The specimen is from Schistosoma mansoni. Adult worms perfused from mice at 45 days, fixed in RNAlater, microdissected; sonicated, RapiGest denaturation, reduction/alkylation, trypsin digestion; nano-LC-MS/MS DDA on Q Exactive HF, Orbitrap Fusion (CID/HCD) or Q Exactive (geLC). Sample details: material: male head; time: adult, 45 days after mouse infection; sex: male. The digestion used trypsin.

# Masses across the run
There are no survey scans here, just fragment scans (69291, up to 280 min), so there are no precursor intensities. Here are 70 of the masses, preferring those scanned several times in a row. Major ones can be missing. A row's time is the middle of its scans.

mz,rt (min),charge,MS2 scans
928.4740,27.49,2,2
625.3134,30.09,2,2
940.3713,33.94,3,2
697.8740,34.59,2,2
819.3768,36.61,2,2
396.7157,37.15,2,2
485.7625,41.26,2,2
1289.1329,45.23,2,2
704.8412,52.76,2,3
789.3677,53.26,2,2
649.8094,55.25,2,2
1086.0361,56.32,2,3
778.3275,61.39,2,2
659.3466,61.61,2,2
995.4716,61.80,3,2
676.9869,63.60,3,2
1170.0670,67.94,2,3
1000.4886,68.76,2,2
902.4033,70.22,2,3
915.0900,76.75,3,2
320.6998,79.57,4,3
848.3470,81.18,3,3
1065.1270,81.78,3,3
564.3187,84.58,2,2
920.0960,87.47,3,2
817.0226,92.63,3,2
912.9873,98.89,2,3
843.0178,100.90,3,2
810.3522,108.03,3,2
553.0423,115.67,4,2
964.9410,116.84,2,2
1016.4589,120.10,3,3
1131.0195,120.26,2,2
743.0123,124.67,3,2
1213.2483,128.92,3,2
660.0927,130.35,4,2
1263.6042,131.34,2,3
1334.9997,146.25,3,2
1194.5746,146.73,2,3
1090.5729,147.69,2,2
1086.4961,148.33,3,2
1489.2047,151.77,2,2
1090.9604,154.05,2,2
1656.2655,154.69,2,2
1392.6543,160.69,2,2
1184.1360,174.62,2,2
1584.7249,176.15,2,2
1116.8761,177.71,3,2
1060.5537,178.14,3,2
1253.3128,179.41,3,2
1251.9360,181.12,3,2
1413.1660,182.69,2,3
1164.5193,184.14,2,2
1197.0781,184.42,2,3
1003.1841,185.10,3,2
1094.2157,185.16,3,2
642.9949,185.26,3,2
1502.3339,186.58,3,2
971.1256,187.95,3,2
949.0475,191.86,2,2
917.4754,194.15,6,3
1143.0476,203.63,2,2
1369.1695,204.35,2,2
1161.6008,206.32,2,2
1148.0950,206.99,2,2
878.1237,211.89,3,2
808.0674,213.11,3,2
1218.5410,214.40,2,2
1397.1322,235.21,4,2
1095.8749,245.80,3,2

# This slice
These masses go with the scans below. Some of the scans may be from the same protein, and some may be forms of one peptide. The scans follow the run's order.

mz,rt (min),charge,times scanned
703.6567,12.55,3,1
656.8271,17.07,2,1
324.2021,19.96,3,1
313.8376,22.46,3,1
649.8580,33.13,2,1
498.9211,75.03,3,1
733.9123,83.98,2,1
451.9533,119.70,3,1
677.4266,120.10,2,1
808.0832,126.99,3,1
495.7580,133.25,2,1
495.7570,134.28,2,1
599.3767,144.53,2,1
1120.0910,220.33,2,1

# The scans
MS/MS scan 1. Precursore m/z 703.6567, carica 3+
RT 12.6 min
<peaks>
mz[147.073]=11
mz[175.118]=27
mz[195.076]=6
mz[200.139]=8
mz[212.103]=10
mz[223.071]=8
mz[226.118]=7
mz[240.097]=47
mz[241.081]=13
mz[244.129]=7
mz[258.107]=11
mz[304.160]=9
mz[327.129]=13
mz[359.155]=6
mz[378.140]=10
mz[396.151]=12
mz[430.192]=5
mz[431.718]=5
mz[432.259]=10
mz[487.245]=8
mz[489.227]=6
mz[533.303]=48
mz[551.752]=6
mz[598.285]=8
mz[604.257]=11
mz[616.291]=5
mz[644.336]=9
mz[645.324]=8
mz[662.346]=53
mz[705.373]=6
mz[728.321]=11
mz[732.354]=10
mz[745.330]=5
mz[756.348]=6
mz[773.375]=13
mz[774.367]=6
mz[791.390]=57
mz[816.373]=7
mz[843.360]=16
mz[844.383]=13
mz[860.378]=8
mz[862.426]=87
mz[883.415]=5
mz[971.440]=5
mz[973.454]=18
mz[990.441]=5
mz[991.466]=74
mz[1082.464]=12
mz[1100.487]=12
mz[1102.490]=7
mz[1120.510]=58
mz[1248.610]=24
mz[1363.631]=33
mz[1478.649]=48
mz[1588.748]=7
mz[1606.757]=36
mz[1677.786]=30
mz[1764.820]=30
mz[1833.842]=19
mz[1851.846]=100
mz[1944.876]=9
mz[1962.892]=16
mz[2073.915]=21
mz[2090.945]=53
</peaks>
Interpretation: no reliable match

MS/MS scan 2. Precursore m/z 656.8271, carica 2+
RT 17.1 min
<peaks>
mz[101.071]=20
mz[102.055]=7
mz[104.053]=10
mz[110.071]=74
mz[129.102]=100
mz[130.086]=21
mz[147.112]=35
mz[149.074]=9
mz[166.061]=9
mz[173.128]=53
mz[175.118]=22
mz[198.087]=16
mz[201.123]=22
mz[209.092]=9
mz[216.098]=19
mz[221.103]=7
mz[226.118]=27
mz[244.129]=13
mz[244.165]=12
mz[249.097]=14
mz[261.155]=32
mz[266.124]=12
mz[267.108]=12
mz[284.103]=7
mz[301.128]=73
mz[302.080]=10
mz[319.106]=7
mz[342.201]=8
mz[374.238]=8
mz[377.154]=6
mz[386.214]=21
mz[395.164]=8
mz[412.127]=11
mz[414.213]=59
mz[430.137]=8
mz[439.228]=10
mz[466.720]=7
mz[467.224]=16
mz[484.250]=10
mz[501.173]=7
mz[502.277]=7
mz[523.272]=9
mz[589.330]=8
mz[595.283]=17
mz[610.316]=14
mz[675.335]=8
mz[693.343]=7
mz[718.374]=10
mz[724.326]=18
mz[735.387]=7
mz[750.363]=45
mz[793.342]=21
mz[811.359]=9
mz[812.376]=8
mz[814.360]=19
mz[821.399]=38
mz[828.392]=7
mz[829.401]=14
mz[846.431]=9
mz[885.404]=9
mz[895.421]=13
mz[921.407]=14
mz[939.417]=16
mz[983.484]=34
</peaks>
Interpretation: SLEHQESQLNK
P(correct): 99%
Protein: Tropomyosin II isoform 16 (S5TM20)
Annotated peaks:
129.102	y1-H2O
110.071	imm. H
173.128	a2
147.112	y1
983.484	y8
261.155	y2
201.123	b2
130.086	y1-NH3
793.342	b7-H2O
101.071	imm. Q
724.326	b6
595.283	b5
467.224	b4
939.417	b8
829.401	y7-NH3
921.407	b8-H2O
244.129	y2-NH3
718.374	y6
439.228	a4
811.359	b7
846.431	y7
589.330	y5
374.238	y3
395.164	EHQ internal
102.055	imm. E
377.154	EHQ-H2O internal

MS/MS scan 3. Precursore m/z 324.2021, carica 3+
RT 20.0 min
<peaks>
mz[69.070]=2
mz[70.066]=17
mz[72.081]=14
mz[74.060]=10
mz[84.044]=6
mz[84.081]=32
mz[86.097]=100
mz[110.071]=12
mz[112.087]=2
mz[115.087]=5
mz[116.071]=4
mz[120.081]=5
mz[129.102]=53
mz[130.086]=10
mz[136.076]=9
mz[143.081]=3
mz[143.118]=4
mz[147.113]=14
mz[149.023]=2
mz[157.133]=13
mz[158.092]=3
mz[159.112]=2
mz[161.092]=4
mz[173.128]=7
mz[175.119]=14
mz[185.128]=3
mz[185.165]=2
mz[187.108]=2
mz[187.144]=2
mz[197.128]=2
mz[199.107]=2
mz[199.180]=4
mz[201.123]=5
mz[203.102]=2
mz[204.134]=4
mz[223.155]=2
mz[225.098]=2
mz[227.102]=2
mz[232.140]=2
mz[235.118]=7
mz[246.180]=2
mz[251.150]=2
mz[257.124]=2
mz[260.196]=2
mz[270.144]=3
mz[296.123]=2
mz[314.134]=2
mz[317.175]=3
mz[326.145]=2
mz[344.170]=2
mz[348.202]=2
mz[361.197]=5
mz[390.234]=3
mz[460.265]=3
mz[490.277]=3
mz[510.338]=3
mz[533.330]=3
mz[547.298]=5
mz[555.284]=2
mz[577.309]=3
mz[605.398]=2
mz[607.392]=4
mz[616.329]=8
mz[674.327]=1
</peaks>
Interpretation: LLKPESVGK
P(correct): 90%
Protein: Proliferation-associated protein 2G4, 38kDa (M24 family) (A0A3Q0KPU0)
Annotated peaks:
86.097	imm. L/I
129.102	y1-H2O
84.081	imm. K-NH3
70.066	imm. P
72.081	imm. V
147.113	y1
74.060	y1 2+
130.086	y1-NH3
616.329	y6
84.044	imm. E-H2O
204.134	y2
199.180	a2
390.234	y4
314.134	PES internal
227.102	PE internal
187.108	y2-NH3
199.107	PE-CO internal
296.123	PES-H2O internal

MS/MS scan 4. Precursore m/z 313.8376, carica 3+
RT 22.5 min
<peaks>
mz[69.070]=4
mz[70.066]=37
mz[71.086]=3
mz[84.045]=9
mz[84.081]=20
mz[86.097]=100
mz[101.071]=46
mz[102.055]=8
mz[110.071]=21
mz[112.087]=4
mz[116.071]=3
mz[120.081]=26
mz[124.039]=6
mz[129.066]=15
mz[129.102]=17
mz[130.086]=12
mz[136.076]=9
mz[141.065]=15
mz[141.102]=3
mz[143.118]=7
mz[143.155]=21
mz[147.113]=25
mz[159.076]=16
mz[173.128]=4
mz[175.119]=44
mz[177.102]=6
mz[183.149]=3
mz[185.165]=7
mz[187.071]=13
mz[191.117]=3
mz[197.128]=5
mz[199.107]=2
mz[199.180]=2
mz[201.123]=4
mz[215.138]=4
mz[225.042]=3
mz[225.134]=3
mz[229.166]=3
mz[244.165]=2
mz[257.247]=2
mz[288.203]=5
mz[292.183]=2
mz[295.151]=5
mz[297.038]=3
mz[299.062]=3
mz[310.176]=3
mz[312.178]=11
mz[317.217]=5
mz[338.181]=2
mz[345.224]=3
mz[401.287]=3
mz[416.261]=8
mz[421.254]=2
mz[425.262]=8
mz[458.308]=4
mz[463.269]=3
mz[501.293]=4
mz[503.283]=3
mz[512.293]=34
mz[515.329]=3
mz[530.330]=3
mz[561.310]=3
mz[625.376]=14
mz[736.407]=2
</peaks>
Interpretation: GAGELSLHR
P(correct): 99%
Protein: Growth factor receptor-bound protein, putative (G4M1G7)
Annotated peaks:
86.097	imm. L/I
101.071	a2
175.119	y1
512.293	y4
110.071	imm. H
159.076	GE-CO internal
129.066	b2
625.376	y5
187.071	GE internal
312.178	y2
84.045	imm. E-H2O
102.055	imm. E
425.262	y3
295.151	y2-NH3
201.123	LS internal
173.128	LS-CO internal
112.087	imm. R-NH3
338.181	SLH internal
736.407	y6-H2O

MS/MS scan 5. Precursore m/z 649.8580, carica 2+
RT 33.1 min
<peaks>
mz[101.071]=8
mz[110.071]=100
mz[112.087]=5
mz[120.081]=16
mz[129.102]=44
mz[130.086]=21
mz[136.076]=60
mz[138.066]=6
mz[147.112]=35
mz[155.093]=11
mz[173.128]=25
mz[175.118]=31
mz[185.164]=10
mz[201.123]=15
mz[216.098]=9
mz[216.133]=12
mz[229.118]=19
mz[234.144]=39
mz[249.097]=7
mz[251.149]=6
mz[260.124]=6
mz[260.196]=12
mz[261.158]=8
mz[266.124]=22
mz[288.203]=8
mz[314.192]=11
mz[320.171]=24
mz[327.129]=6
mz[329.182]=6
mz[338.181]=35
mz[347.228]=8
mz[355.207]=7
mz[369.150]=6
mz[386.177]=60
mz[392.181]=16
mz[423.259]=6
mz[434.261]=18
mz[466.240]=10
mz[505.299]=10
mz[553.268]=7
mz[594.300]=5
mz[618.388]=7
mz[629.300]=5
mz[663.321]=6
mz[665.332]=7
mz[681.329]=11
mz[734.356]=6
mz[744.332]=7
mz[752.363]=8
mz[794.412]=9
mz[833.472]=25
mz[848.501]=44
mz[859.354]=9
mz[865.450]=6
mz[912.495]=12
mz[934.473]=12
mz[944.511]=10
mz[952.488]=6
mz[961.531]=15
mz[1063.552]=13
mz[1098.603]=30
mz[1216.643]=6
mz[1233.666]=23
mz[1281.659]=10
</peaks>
Interpretation: SLHQSQLASLSK
P(correct): 99%
Protein: Tropomyosin II isoform 16 (S5TM20)
Annotated peaks:
110.071	imm. H
129.102	y1-H2O
234.144	y2
147.112	y1
338.181	b3
833.472	y8
173.128	a2
320.171	b3-H2O
266.124	HQ internal
130.086	y1-NH3
434.261	y4
201.123	b2
961.531	y9
216.133	y2-H2O
934.473	b9-H2O
681.329	b6
505.299	y5
466.240	b4
944.511	y9-NH3
794.412	b7
216.098	QS internal
347.228	y3
101.071	imm. Q
553.268	b5
865.450	b8
952.488	b9
663.321	b6-H2O
251.149	LH internal
329.182	SQL internal

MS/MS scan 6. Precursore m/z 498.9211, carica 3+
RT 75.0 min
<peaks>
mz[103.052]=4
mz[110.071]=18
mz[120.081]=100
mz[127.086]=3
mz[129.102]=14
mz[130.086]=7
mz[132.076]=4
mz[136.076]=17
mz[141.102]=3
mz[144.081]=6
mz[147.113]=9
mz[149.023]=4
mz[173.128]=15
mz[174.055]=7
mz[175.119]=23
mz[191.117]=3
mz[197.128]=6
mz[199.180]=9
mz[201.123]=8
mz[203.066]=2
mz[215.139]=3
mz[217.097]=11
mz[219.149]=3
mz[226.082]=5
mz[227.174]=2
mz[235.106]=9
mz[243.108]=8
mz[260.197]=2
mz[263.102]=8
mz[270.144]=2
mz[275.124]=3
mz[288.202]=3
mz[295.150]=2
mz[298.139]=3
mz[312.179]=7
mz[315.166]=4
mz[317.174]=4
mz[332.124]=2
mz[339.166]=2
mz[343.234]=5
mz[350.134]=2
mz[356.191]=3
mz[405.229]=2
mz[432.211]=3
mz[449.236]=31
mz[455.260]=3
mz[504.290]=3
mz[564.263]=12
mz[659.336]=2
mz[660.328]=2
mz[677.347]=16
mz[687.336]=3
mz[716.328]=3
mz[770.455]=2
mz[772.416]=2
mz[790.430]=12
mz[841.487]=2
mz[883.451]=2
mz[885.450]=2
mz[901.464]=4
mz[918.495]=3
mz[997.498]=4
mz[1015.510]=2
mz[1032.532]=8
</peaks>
Interpretation: FDSINQLIDHHR
P(correct): 99%
Protein: Growth factor receptor-bound protein, putative (G4M1G7)
Annotated peaks:
120.081	imm. F
449.236	y3
175.119	y1
110.071	imm. H
677.347	y5
173.128	SI-CO internal
564.263	y4
790.430	y6
235.106	a2
199.180	LI-CO internal
243.108	NQ internal
263.102	b2
1032.532	y8
201.123	SI internal
312.179	y2
315.166	SIN internal
901.464	y7-NH3
918.495	y7
356.191	INQ internal
432.211	y3-NH3
275.124	HH internal
227.174	LI internal
350.134	b3
332.124	b3-H2O
203.066	DS internal
659.336	y5-H2O
295.150	y2-NH3
772.416	y6-H2O
1015.510	y8-NH3

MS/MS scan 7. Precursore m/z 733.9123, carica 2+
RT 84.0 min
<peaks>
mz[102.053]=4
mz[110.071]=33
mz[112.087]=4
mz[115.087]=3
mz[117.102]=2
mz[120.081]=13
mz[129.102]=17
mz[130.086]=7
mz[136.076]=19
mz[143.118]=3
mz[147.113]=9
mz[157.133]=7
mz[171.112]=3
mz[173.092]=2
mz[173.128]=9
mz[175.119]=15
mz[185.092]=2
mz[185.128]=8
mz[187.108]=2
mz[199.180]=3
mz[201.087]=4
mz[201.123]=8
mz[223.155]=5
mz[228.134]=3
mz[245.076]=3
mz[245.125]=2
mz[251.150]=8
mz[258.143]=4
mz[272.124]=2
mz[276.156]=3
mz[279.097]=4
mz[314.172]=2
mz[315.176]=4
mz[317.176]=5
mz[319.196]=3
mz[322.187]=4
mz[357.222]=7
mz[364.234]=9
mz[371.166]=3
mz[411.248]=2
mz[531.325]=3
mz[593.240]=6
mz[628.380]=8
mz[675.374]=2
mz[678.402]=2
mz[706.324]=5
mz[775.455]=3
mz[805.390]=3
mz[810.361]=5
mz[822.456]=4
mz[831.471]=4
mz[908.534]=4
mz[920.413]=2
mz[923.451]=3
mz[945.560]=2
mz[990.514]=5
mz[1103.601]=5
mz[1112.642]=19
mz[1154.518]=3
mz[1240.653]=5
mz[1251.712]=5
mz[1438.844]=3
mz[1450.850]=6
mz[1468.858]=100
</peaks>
Interpretation: ILHLESVVQETAK
P(correct): 99%
Protein: Tropomyosin II isoform 16 (S5TM20)
Annotated peaks:
110.071	imm. H
129.102	y1-H2O
364.234	b3
147.113	y1
201.123	y2-NH3
130.086	y1-NH3
990.514	y9
1240.653	y11
1103.601	y10
199.180	a2
319.196	y3
675.374	y6
Likely also present: IAEAYDVLSDDEK, 2+, precursor 734.35. Ions: b2 185.128, y2 276.156, b3 314.172, y5 593.240, y6 706.324, y7 805.390, y10 1154.518

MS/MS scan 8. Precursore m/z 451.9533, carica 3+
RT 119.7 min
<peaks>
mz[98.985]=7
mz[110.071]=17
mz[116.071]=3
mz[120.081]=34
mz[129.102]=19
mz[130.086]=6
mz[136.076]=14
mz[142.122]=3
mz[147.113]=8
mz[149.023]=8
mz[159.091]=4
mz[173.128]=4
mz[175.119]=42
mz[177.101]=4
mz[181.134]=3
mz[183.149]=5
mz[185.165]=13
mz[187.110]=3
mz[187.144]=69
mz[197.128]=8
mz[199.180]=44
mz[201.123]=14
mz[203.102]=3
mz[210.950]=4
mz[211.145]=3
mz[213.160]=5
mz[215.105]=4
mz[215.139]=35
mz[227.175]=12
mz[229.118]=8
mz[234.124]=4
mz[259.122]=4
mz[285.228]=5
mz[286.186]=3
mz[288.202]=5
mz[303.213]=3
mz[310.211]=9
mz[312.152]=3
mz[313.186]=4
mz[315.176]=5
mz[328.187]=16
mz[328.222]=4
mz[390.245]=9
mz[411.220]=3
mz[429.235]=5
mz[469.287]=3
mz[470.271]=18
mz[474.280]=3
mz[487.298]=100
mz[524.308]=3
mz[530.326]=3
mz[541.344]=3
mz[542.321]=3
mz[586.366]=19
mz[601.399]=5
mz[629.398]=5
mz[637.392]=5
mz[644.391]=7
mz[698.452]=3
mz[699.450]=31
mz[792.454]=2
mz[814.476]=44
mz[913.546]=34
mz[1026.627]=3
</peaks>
Interpretation: LLTLVDLVPSKR
P(correct): 99%
Protein: Growth factor receptor-bound protein, putative (G4M1G7)
Annotated peaks:
487.298	y4
187.144	LT-CO internal
814.476	y7
199.180	a2
175.119	y1
215.139	LT internal
913.546	y8
699.450	y6
586.366	y5
470.271	y4-NH3
328.187	LVD internal
201.123	DL-CO internal
185.165	LV-CO internal
227.175	b2
310.211	b3-H2O
390.245	y3
229.118	DL internal
197.128	VP internal
429.235	TLVD internal
637.392	b6-H2O
213.160	LV internal
328.222	b3
313.186	PSK internal
469.287	y4-H2O
1026.627	y9
286.186	y2-NH3
303.213	y2
187.110	y3-NH3 2+

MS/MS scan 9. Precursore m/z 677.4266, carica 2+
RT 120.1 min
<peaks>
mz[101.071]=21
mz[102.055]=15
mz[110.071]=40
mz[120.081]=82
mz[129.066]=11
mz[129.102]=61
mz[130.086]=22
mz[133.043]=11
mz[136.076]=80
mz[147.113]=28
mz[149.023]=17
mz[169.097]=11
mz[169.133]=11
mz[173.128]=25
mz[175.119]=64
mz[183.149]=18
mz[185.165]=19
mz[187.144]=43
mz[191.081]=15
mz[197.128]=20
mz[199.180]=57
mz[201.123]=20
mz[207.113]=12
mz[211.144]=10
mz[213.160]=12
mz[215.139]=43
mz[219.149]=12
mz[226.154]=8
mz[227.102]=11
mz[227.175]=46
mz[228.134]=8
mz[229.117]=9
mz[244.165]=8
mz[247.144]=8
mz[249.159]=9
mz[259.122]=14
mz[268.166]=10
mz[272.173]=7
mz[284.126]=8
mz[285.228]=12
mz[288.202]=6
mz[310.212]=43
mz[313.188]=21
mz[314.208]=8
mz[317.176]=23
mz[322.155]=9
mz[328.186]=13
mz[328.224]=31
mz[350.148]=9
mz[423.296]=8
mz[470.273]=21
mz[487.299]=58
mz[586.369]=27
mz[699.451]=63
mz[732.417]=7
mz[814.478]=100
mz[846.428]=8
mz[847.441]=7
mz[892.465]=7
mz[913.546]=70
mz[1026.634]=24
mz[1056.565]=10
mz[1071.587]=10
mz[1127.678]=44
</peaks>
The same neutral mass as scan 8, in a different charge state and at about the same time. Shared peaks include that scan's b3, y1, y4, y5, y6, y7, y8 and y9.
Interpretation: LLTLVDLVPSKR
P(correct): 99%
Protein: Growth factor receptor-bound protein, putative (G4M1G7)
Annotated peaks:
814.478	y7
913.546	y8
175.119	y1
699.451	y6
487.299	y4
199.180	a2
227.175	b2
1127.678	y10
310.212	b3-H2O
215.139	LT internal
187.144	LT-CO internal
328.224	b3
586.369	y5
1026.634	y9
470.273	y4-NH3
313.188	PSK internal
197.128	VP internal
201.123	DL-CO internal
185.165	LV-CO internal
328.186	LVD internal
213.160	LV internal
169.133	VP-CO internal
229.117	DL internal
314.208	TLV internal
423.296	b4-H2O

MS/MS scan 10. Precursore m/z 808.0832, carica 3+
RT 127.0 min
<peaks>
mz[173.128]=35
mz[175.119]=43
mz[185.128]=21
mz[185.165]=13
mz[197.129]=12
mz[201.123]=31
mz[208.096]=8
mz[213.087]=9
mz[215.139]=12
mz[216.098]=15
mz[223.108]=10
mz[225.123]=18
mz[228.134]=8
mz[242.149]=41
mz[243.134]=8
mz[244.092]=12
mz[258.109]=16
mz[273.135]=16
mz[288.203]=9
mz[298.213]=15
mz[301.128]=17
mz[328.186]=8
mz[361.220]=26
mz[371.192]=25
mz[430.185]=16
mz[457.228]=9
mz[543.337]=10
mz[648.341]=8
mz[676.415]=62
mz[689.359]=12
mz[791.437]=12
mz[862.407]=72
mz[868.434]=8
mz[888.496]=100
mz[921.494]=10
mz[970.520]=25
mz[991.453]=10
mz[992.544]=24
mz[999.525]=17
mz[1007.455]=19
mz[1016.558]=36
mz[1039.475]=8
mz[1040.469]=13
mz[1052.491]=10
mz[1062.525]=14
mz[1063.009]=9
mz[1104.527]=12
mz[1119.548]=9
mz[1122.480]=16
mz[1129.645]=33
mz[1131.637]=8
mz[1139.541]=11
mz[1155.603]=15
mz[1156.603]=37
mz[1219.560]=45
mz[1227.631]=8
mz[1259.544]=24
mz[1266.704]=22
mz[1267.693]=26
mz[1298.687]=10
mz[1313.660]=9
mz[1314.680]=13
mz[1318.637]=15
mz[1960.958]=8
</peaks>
Interpretation: LQEIDQETAQHLQPDGAFILR
P(correct): 99%
Protein: Growth factor receptor-bound protein, putative (G4M1G7)
Annotated peaks:
888.496	y8
676.415	y6
175.119	y1
242.149	b2
1016.558	y9
1129.645	y10
371.192	b3
1266.704	y11
225.123	b2-NH3
999.525	y9-NH3
689.359	y12-NH3 2+
791.437	y7
244.092	DGA internal
1139.541	b10-NH3
288.203	y2

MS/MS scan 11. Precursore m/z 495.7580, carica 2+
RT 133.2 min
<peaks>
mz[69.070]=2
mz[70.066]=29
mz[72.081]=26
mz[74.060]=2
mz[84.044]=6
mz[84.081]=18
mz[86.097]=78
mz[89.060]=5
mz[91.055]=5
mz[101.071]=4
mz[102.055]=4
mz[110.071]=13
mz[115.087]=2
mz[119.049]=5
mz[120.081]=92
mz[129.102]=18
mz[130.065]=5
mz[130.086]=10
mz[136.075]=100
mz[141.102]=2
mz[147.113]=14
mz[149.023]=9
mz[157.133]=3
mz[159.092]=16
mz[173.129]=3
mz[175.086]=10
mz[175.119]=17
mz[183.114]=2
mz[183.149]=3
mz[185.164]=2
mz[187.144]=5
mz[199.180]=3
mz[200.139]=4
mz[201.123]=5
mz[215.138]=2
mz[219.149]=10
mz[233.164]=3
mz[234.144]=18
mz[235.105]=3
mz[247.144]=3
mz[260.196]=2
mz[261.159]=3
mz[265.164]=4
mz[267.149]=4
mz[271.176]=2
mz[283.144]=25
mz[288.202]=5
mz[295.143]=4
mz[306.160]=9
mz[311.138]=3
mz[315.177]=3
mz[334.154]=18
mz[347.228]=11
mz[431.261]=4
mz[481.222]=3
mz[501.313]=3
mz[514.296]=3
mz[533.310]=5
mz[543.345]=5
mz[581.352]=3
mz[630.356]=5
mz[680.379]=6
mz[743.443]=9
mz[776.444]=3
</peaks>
Interpretation: YFFWLSK
P(correct): 99%
Protein: Growth factor receptor-bound protein, putative (G4M1G7)
Annotated peaks:
136.075	imm. Y
120.081	imm. F
86.097	imm. L/I
283.144	a2
129.102	y1-H2O
234.144	y2
84.081	imm. K-NH3
334.154	FW internal
159.092	imm. W
147.113	y1
347.228	y3
130.086	y1-NH3
306.160	FW-CO internal
680.379	y5
533.310	y4
201.123	LS internal
295.143	FF internal
267.149	FF-CO internal
173.129	LS-CO internal
311.138	b2
481.222	FFW internal
183.114	LS-H2O internal

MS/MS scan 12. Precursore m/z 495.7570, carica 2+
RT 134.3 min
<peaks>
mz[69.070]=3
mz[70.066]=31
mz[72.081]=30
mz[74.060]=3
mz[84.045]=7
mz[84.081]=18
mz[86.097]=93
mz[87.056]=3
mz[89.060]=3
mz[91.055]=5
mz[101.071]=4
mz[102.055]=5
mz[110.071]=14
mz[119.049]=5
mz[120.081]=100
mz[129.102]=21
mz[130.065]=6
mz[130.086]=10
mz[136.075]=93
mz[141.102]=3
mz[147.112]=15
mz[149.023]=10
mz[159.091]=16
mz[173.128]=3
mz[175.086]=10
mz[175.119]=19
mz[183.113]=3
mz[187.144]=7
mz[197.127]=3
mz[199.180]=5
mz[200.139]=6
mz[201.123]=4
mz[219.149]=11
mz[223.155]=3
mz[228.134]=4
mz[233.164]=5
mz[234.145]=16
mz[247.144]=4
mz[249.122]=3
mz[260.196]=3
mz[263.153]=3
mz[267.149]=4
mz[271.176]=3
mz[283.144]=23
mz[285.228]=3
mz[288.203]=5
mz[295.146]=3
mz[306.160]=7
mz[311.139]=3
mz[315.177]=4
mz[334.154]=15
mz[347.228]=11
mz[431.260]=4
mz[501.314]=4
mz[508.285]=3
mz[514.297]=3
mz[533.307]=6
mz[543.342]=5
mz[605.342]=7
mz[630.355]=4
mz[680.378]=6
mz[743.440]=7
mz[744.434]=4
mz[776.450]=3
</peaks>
The same precursor as scan 11. The peaks in common include scan 11's b2, y1, y2, y3, y4 and y5.
Interpretation: YFFWLSK
P(correct): 99%
Protein: Growth factor receptor-bound protein, putative (G4M1G7)
Annotated peaks:
120.081	imm. F
136.075	imm. Y
86.097	imm. L/I
283.144	a2
129.102	y1-H2O
84.081	imm. K-NH3
234.145	y2
159.091	imm. W
147.112	y1
334.154	FW internal
347.228	y3
130.086	y1-NH3
306.160	FW-CO internal
680.378	y5
533.307	y4
201.123	LS internal
267.149	FF-CO internal
173.128	LS-CO internal
295.146	FF internal
183.113	LS-H2O internal
311.139	b2

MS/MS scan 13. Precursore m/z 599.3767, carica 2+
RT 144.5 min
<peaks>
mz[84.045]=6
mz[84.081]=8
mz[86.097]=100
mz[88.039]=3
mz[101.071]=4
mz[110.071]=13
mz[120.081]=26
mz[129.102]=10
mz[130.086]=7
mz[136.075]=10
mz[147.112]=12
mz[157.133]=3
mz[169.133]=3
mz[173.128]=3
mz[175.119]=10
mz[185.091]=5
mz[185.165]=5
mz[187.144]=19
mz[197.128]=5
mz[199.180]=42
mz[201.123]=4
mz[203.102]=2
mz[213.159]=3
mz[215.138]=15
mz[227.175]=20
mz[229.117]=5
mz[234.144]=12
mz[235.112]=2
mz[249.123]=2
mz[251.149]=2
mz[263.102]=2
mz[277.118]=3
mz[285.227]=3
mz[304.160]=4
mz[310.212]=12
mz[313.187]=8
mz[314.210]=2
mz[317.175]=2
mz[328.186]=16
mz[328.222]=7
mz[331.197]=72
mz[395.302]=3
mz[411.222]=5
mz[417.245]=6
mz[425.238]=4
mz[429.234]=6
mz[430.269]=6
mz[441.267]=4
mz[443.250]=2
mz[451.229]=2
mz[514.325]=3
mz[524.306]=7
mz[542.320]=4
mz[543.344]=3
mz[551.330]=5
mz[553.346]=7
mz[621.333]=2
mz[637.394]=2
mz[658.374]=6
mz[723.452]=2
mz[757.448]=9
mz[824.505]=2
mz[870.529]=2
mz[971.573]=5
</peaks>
Compared with scan 8, the neutral mass is about 156.10 Da lighter. The peaks in common include scan 8's b2 and b3. Shifted by that mass: that scan's y2 to 147.112 (y1 here), y3 to 234.144 (y2 here), y4 to 331.197 (y3 here), y5 to 430.269 (y4 here), y6 to 543.344 (y5 here).
Interpretation: LLTLVDLVPSK
P(correct): 99%
Protein: Growth factor receptor-bound protein, putative (G4M1G7)
Annotated peaks:
86.097	imm. L/I
331.197	y3
199.180	a2
227.175	b2
187.144	LT-CO internal
328.186	LVD internal
215.138	LT internal
234.144	y2
147.112	y1
310.212	b3-H2O
129.102	y1-H2O
757.448	y7
313.187	y3-H2O
84.081	imm. K-NH3
328.222	b3
130.086	y1-NH3
430.269	y4
658.374	y6
429.234	TLVD internal
197.128	VP internal
185.091	PS internal
971.573	y9
229.117	DL internal
185.165	LV-CO internal
441.267	LVDL internal
201.123	DL-CO internal
425.238	DLVP internal
213.159	LV internal
543.344	y5
88.039	imm. D
169.133	VP-CO internal
870.529	y8
637.394	b6-H2O

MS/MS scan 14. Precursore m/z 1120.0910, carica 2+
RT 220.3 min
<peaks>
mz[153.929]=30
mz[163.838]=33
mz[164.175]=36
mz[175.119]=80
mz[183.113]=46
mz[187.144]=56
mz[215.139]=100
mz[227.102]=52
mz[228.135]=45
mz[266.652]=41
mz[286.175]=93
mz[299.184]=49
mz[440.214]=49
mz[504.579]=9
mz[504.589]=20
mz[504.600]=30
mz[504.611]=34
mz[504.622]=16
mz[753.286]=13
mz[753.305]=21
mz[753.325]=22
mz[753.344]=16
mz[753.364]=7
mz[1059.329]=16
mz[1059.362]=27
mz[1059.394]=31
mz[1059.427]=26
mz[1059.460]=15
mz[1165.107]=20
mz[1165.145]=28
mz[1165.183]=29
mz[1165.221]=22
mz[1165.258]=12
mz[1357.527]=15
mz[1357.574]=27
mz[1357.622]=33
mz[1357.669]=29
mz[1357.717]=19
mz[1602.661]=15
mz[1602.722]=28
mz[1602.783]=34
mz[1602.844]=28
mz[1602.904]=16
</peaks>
Interpretation: unassigned

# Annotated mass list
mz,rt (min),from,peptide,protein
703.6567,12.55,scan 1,unlabelled,-
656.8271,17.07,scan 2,SLEHQESQLNK,Tropomyosin II isoform 16 (S5TM20)
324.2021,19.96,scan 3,LLKPESVGK,"Proliferation-associated protein 2G4, 38kDa (M24 family) (A0A3Q0KPU0)"
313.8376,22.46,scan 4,GAGELSLHR,"Growth factor receptor-bound protein, putative (G4M1G7)"
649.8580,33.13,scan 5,SLHQSQLASLSK,Tropomyosin II isoform 16 (S5TM20)
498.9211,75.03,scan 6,FDSINQLIDHHR,"Growth factor receptor-bound protein, putative (G4M1G7)"
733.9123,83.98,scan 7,ILHLESVVQETAK,Tropomyosin II isoform 16 (S5TM20)
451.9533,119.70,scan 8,LLTLVDLVPSKR,"Growth factor receptor-bound protein, putative (G4M1G7)"
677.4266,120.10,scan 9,LLTLVDLVPSKR,"Growth factor receptor-bound protein, putative (G4M1G7)"
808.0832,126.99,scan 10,LQEIDQETAQHLQPDGAFILR,"Growth factor receptor-bound protein, putative (G4M1G7)"
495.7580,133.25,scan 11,YFFWLSK,"Growth factor receptor-bound protein, putative (G4M1G7)"
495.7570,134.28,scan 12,YFFWLSK,"Growth factor receptor-bound protein, putative (G4M1G7)"
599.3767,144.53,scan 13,LLTLVDLVPSK,"Growth factor receptor-bound protein, putative (G4M1G7)"
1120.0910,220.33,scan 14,unlabelled,-

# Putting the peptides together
- Scans 2, 5 and 7: 3 peptides of Tropomyosin II isoform 16 (S5TM20). These scans cover residues 89-101, 154-164 and 167-178 of its 232 residues.
- Scans 4, 6, 8, 9, 10, 11, 12 and 13: 6 peptides of Growth factor receptor-bound protein, putative (G4M1G7). These scans cover residues 74-94, 126-144, 153-164 and 187-195 of its 234 residues.